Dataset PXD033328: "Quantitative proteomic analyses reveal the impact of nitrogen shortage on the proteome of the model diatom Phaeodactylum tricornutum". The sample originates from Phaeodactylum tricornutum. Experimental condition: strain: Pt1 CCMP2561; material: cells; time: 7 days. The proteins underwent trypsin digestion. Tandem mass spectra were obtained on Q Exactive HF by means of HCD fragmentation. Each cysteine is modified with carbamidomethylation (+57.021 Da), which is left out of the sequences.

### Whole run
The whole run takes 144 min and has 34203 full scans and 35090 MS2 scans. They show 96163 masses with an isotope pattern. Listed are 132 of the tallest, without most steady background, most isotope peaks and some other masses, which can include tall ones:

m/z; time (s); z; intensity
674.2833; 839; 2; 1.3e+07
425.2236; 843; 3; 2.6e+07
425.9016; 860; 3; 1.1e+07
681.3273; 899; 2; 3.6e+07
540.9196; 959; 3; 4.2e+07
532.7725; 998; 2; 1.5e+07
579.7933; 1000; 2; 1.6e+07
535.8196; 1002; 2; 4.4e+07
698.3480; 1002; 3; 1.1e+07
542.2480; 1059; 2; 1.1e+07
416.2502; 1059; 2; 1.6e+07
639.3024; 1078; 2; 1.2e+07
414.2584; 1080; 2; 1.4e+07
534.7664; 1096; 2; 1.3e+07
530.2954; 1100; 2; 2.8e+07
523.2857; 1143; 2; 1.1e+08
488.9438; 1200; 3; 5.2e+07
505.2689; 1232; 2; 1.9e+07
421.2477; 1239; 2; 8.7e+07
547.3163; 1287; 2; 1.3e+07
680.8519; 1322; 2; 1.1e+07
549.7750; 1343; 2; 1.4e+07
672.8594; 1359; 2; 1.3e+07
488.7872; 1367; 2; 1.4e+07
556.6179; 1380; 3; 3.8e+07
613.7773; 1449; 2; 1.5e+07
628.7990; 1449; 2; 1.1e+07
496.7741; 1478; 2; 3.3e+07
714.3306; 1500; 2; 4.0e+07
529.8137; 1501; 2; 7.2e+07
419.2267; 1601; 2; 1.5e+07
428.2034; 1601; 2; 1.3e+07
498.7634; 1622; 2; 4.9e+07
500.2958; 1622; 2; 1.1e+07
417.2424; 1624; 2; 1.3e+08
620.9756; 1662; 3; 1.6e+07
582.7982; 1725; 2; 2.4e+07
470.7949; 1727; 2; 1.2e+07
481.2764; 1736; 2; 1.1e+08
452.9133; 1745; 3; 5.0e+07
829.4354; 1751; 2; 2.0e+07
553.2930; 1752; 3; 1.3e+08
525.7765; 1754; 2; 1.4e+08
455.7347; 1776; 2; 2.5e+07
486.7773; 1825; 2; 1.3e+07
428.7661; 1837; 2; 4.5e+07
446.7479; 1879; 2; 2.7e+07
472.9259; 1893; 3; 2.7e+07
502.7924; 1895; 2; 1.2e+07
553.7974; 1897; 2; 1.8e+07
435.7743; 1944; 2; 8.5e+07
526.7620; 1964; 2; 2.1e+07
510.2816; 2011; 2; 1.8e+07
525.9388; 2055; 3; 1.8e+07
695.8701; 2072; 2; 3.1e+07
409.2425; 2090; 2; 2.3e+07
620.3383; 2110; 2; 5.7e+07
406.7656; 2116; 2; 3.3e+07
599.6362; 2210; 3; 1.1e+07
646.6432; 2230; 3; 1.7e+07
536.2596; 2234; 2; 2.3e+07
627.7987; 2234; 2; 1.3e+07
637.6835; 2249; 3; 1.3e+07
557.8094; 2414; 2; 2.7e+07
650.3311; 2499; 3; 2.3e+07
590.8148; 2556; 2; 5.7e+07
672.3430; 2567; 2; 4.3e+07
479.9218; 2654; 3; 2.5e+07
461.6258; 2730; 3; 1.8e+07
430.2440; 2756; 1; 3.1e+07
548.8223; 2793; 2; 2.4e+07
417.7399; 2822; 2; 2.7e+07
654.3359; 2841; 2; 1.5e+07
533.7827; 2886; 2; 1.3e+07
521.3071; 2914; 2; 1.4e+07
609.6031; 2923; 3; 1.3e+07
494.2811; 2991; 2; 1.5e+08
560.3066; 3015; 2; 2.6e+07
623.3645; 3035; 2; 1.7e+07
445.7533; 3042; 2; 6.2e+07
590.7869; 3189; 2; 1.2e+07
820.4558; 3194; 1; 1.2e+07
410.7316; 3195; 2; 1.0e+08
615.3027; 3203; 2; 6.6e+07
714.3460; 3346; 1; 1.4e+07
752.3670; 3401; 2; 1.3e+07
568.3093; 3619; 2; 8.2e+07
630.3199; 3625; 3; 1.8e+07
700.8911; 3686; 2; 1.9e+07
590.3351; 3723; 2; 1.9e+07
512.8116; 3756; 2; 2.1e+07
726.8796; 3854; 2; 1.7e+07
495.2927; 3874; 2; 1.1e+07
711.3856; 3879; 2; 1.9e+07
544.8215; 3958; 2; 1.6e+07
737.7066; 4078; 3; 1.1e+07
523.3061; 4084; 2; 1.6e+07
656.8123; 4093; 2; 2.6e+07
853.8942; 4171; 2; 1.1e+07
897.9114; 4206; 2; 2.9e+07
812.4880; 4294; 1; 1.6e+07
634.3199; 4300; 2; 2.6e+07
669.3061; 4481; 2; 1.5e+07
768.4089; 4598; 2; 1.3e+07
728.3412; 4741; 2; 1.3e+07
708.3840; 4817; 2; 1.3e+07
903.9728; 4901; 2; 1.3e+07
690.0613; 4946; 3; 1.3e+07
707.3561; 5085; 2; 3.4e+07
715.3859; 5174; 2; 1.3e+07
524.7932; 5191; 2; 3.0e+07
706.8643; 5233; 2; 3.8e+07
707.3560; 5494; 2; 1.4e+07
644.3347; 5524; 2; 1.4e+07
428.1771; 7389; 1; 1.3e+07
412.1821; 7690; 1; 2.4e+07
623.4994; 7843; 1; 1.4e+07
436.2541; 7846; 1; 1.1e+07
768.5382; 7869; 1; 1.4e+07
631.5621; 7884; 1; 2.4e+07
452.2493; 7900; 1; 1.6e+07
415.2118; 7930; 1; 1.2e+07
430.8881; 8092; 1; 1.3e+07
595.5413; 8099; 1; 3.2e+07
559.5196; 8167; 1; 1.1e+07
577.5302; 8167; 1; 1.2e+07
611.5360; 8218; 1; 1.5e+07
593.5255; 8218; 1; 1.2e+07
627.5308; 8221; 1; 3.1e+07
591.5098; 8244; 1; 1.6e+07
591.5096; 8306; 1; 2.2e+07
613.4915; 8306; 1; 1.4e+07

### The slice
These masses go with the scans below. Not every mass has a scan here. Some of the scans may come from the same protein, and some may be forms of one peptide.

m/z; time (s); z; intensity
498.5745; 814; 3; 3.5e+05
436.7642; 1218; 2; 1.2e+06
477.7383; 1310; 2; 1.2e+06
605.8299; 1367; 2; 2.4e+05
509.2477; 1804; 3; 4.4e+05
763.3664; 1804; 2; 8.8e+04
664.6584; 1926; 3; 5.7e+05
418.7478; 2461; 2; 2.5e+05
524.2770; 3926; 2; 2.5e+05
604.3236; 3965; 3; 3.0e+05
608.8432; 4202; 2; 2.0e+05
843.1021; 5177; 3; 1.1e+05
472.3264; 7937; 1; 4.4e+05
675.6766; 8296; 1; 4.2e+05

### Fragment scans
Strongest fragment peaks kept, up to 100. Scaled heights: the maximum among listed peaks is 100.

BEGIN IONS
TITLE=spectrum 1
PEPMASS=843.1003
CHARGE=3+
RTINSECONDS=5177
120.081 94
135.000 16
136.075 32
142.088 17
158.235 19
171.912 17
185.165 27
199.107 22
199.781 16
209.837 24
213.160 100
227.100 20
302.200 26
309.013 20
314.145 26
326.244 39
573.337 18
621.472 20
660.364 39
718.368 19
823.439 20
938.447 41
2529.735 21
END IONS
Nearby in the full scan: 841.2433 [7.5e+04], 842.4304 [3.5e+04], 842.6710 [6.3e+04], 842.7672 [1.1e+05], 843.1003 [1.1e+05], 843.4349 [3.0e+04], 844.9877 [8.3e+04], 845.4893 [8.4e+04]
Top hit: VLLLGSGGTSIGQAGEFDYSGGQAIK with an M+2 precursor - toss-up
Marked peaks:
  120.081 immonium F
  136.075 immonium Y
  185.165 a2
  213.160 b2
  314.145 int. GQAG
  326.244 b3
  573.337 y6
  660.364 y7
  823.439 y8
  938.447 y9

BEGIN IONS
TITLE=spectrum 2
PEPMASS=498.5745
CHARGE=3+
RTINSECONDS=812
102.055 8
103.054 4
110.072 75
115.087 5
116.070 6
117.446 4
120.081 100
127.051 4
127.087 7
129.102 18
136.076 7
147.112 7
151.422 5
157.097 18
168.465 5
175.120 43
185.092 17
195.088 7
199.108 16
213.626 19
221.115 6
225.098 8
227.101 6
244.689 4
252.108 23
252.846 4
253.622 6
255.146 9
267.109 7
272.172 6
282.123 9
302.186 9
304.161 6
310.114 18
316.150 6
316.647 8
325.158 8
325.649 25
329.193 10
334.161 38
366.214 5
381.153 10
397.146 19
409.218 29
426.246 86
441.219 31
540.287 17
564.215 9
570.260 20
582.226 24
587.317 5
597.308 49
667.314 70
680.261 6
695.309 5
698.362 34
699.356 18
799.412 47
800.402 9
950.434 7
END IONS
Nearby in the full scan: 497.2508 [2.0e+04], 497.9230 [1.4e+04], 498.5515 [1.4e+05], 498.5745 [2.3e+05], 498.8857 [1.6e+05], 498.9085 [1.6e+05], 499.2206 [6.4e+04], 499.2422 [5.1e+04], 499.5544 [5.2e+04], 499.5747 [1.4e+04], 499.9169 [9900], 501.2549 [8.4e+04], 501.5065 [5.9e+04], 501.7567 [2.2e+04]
Top hit: GGHENSLTTGNPGPR - near certain
Marked peaks:
  102.055 immonium E
  110.072 immonium H
  175.120 y1
  195.088 int. GH
  213.626 y4^2
  252.108 b3
  255.146 y2-NH3
  267.109 int. HE
  272.172 y2
  329.193 y3
  381.153 b4
  409.218 y4-NH3
  426.246 y4
  540.287 y5
  564.215 b6-H2O
  582.226 b6
  597.308 y6
  667.314 a7
  695.309 b7
  698.362 y7
  799.412 y8

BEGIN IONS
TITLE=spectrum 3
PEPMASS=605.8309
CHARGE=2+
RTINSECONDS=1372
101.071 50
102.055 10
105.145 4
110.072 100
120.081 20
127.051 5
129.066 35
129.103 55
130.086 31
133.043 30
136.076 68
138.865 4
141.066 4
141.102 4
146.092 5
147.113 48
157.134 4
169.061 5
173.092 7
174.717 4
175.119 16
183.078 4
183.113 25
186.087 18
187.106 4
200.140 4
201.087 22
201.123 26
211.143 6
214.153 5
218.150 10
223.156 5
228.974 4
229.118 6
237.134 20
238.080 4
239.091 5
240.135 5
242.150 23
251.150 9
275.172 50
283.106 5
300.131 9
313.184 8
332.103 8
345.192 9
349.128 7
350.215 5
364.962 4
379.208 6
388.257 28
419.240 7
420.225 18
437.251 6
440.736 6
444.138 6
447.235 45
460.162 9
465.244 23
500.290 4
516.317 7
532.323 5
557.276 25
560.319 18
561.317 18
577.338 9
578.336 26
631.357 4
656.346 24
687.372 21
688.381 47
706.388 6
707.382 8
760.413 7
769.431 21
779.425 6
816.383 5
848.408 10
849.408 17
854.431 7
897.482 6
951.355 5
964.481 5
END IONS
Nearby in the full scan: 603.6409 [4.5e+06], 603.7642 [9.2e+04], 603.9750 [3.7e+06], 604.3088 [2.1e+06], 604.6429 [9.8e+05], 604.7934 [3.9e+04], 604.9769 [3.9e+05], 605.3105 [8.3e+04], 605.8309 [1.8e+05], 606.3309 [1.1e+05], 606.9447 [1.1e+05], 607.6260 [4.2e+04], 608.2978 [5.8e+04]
Top hit: EALQLVHASSR - near certain
Marked peaks:
  101.071 immonium Q
  102.055 a1
  110.072 immonium H
  173.092 a2
  175.119 y1
  183.078 b2-H2O
  201.087 b2
  313.184 int. ALQ
  420.225 y4
  440.736 y8-NH3^2
  557.276 y5
  656.346 y6
  769.431 y7
  897.482 y8

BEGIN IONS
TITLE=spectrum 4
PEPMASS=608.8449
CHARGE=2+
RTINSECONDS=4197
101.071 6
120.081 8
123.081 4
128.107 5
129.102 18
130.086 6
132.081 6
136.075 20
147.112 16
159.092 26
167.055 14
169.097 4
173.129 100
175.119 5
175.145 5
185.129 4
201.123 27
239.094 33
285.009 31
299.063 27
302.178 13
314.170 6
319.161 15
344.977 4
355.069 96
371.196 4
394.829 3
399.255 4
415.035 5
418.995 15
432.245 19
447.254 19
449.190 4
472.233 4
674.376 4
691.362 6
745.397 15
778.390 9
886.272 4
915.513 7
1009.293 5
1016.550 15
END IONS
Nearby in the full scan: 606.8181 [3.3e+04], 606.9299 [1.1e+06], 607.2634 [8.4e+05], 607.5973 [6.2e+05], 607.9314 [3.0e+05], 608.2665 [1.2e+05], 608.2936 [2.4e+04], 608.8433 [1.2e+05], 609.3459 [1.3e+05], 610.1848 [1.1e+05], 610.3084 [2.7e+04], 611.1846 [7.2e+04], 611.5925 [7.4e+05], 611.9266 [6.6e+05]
Top hit: TVTGLAEIIGDK - near certain
Marked peaks:
  129.102 y1-H2O
  130.086 y1-NH3
  147.112 y1
  173.129 a2
  201.123 b2
  314.170 int. LAE
  319.161 y3
  432.245 y4
  674.376 y6
  915.513 y9

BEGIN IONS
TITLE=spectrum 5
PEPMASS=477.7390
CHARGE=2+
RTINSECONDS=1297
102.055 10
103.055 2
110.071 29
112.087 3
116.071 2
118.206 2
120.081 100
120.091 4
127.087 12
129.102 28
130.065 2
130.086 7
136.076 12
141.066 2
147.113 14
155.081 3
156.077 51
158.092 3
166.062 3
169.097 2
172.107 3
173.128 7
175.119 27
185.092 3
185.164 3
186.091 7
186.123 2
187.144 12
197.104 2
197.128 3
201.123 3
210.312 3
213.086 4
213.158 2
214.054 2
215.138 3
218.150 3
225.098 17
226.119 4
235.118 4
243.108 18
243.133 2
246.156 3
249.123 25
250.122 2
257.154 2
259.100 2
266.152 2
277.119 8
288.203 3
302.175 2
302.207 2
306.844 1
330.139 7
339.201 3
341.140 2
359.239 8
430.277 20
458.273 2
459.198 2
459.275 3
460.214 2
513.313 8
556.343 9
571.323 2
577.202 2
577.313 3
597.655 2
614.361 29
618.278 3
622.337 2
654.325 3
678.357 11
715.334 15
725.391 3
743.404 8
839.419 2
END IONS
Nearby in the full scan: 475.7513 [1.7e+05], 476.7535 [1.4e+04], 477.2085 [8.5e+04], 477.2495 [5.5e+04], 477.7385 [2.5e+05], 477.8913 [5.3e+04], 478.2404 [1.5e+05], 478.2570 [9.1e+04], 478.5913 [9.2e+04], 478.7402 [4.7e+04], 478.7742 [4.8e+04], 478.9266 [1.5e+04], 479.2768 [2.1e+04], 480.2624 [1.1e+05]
Top hit: FETM(ox)AALR - near certain
Marked peaks:
  102.055 immonium E
  112.087 immonium R-NH3
  120.081 immonium F
  158.092 y1-NH3
  175.119 y1
  249.123 a2
  277.119 b2
  288.203 y2
  359.239 y3
  430.277 y4
  513.313 y5-CH4SO
  577.313 y5
  614.361 y6-CH4SO
  678.357 y6
  743.404 y7-CH4SO

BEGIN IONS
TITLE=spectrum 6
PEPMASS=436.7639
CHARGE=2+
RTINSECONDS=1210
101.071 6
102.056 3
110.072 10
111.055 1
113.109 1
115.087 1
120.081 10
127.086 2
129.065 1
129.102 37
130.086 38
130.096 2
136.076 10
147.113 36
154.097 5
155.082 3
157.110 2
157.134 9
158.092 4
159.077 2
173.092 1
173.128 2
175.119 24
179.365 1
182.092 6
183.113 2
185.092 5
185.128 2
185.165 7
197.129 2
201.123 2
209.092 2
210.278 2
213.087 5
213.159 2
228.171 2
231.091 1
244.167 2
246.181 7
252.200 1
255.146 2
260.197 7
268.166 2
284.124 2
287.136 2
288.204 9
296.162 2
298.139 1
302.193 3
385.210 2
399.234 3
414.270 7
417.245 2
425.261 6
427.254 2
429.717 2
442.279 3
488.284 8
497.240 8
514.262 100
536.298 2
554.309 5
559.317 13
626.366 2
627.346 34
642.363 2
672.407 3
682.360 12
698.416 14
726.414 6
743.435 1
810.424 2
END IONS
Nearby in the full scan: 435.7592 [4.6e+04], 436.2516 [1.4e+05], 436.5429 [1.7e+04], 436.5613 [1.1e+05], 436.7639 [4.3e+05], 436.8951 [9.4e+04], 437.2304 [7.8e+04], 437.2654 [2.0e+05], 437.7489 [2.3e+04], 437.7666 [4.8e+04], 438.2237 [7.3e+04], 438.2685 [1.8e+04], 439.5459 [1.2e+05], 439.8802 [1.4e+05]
Top hit: RLEDIVK - likely
Marked peaks:
  102.056 immonium E
  129.102 y1-H2O
  130.086 y1-NH3
  147.113 y1
  185.165 int. IV-CO
  213.159 int. IV
  228.171 y2-H2O
  246.181 y2
  399.234 b3
  497.240 b4-NH3
  514.262 b4
  627.346 b5
  698.416 a6
  726.414 b6

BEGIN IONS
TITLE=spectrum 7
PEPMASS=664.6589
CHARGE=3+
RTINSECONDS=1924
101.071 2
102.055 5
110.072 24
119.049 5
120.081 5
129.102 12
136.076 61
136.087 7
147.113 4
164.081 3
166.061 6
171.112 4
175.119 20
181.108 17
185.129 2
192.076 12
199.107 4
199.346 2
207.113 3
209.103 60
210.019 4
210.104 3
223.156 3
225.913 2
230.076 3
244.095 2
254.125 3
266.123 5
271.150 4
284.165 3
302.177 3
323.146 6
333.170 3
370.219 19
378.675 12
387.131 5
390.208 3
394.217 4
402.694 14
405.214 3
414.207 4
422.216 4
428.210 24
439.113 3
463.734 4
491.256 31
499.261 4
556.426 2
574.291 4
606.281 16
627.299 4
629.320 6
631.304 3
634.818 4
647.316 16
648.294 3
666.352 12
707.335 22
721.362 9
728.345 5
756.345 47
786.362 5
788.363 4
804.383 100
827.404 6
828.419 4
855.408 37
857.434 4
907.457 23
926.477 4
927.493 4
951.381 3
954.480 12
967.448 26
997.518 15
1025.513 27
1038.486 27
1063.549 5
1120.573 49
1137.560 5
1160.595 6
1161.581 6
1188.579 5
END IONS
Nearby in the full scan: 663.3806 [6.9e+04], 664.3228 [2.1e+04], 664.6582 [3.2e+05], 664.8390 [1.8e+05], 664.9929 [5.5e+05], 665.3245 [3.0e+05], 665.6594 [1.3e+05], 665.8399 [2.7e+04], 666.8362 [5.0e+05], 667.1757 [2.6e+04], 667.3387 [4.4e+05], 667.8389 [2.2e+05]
Top hit: NRVPCEVVAYPTDTSGAR - near certain
Marked peaks:
  102.055 immonium E
  136.076 immonium Y
  171.112 int. VA
  175.119 y1
  199.107 int. PT
  254.125 b2-NH3
  271.150 b2
  370.219 b3
  378.675 b6^2
  387.131 int. PCE
  390.208 y4
  402.694 y8^2
  428.210 b7^2
  491.256 y5
  606.281 y6
  627.299 b5
  707.335 y7
  728.345 a6
  756.345 b6
  786.362 y8-H2O
  804.383 y8
  855.408 b7
  954.480 b8
  967.448 y9
  997.518 a9
  1025.513 b9
  1038.486 y10
  1137.560 y11
  1188.579 b10

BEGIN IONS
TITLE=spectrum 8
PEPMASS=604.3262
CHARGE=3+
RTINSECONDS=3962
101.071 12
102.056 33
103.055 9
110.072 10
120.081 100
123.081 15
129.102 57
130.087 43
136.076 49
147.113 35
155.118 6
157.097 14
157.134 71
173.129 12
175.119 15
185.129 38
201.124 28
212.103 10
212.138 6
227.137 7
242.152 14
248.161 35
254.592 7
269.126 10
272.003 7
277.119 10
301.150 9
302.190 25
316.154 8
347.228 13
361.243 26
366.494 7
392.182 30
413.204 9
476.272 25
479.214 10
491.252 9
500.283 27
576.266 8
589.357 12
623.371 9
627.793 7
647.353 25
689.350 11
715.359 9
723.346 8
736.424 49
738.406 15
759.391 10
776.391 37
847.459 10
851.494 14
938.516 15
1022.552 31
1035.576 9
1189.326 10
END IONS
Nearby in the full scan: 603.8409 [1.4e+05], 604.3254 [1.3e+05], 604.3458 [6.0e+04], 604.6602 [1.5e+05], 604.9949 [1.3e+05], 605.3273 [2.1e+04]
Top hit: KTQAAFEPSLDYIVTK - near certain
Marked peaks:
  101.071 immonium Q
  102.056 immonium E
  120.081 immonium F
  129.102 y1-H2O
  130.087 y1-NH3
  136.076 immonium Y
  147.113 y1
  212.138 b2-H2O
  248.161 y2
  301.150 int. TQA
  347.228 y3
  392.182 int. LDY
  413.204 int. PSLD
  479.214 int. SLDY
  491.252 int. DYIV
  500.283 b5
  576.266 int. PSLDY
  623.371 y5
  647.353 b6
  689.350 int. PSLDYI
  738.406 y6
  776.391 b7
  851.494 y7
  938.516 y8
  1035.576 y9

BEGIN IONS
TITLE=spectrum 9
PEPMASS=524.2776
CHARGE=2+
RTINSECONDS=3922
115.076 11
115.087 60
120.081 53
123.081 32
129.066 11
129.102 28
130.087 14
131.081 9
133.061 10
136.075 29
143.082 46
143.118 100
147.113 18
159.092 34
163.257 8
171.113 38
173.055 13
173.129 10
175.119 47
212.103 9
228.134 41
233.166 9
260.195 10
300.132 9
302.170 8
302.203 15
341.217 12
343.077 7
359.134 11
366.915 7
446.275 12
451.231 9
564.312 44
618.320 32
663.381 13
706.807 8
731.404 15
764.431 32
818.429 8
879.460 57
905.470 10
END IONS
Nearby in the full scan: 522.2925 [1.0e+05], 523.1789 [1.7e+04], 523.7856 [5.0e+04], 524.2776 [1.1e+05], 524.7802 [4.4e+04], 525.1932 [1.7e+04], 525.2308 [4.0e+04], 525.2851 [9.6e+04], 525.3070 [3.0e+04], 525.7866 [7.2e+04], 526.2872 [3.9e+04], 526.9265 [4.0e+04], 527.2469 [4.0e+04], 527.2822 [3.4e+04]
Top hit: AASSLGDWLK - near certain
Marked peaks:
  115.087 a2
  129.102 y1-H2O
  130.087 y1-NH3
  143.082 b2
  147.113 y1
  159.092 immonium W
  212.103 b3-H2O
  260.195 y2
  359.134 int. GDW
  446.275 y3
  618.320 y5
  731.404 y6
  818.429 y7
  905.470 y8

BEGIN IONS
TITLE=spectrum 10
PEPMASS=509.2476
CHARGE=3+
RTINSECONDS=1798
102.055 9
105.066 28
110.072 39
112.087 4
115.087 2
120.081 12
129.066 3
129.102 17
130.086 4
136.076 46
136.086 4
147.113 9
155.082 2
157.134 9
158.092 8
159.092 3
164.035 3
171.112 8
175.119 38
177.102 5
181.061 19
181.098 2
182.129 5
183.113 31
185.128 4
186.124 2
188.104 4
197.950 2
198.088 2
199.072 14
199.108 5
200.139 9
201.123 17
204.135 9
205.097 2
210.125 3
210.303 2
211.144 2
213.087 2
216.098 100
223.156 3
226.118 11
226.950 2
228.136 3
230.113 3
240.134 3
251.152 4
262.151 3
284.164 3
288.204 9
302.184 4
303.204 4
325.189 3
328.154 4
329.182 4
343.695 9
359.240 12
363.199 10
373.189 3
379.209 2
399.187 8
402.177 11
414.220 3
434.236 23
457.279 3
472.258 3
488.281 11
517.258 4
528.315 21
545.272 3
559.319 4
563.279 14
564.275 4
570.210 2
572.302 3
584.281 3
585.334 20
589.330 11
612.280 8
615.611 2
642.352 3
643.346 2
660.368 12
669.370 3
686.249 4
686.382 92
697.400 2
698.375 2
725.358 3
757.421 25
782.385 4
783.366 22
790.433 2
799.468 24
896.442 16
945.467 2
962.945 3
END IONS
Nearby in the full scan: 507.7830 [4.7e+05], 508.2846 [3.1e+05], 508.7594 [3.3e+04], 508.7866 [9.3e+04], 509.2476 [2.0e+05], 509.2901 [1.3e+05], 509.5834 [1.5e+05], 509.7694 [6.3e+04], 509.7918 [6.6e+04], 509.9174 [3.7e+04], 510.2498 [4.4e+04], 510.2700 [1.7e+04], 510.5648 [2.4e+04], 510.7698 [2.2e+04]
Top hit: EVTYHLGYEATSR - near certain
Marked peaks:
  102.055 a1
  110.072 immonium H
  112.087 immonium R-NH3
  136.076 immonium Y
  158.092 y1-NH3
  175.119 y1
  201.123 a2
  262.151 y2
  363.199 y3
  402.177 int. TYH
  434.236 y4
  517.258 y9^2
  545.272 y5-H2O
  563.279 y5
  612.280 b5-H2O
  725.358 b6-H2O
  782.385 b7-H2O
  783.366 y7
  896.442 y8
Another precursor seems to contribute: SQLPTEALR [z=2] - b2 216.098, y2 288.204, b3 329.182, y3 359.240, y4 488.281, y5 589.330, y6 686.382, y7 799.468

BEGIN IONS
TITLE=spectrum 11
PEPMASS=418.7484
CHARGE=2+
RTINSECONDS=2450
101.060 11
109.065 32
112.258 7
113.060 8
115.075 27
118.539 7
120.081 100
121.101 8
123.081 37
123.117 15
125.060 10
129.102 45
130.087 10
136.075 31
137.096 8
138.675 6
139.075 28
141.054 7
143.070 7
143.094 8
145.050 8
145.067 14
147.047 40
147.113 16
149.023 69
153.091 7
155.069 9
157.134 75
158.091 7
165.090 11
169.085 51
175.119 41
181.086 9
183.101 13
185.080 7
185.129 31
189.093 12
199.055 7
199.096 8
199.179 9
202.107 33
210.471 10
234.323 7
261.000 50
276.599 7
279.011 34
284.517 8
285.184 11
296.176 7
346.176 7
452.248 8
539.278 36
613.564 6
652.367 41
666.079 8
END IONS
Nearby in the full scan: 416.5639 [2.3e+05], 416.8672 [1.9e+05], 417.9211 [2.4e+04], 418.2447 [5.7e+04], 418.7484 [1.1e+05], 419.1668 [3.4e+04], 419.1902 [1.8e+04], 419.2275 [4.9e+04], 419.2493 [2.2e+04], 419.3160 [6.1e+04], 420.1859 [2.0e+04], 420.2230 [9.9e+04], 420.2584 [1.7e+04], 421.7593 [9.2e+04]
Top hit: ALLSTGFK - very likely
Marked peaks:
  120.081 immonium F
  129.102 y1-H2O
  130.087 y1-NH3
  147.113 y1
  157.134 a2
  185.129 b2
  452.248 y4
  539.278 y5
  652.367 y6

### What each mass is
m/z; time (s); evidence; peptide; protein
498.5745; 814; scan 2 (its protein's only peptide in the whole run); GGHENSLTTGNPGPR; Superoxide dismutase copper/zinc binding domain-containing protein (B7GA12) (rests on one peptide)
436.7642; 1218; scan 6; RLEDIVK (uncertain); Carbamoyl phosphate synthase arginine-specific large chain (B7GEG8), if the peptide is right
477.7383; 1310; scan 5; FETM(ox)AALR; Carbamoyl phosphate synthase arginine-specific large chain (B7GEG8)
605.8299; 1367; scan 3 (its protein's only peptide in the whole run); EALQLVHASSR; COPIepsilon (rests on one peptide)
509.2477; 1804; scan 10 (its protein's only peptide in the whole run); EVTYHLGYEATSR; Phosphoribosyltransferase domain-containing protein (A0A8J9TFT3) (rests on one peptide)
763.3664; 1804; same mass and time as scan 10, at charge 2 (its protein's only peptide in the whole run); EVTYHLGYEATSR; Phosphoribosyltransferase domain-containing protein (A0A8J9TFT3) (rests on one peptide)
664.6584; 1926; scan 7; NRVPCEVVAYPTDTSGAR; Carbamoyl phosphate synthase arginine-specific large chain (B7GEG8)
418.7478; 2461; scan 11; ALLSTGFK; Carbamoyl phosphate synthase arginine-specific large chain (B7GEG8)
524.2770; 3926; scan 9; AASSLGDWLK; Carbamoyl phosphate synthase arginine-specific large chain (B7GEG8)
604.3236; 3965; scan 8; KTQAAFEPSLDYIVTK; Carbamoyl phosphate synthase arginine-specific large chain (B7GEG8)
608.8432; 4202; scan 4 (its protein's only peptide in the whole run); TVTGLAEIIGDK; Signal recognition particle SRP54 subunit M-domain domain-containing protein (A0A8J9TUT5) (rests on one peptide)
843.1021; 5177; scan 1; VLLLGSGGTSIGQAGEFDYSGGQAIK with an M+2 precursor (uncertain); Carbamoyl phosphate synthase arginine-specific large chain (B7GEG8), if the peptide is right
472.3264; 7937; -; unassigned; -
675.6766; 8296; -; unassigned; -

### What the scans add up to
- Scans 5, 7, 8, 9 and 11: 5 peptides of Carbamoyl phosphate synthase arginine-specific large chain (PHATRDRAFT_24195, B7GEG8). These scans cover residues 90-99, 711-726, 783-790, 1302-1309 and 1354-1371 of its 1463 residues. Scans 1 and 6 may belong here too.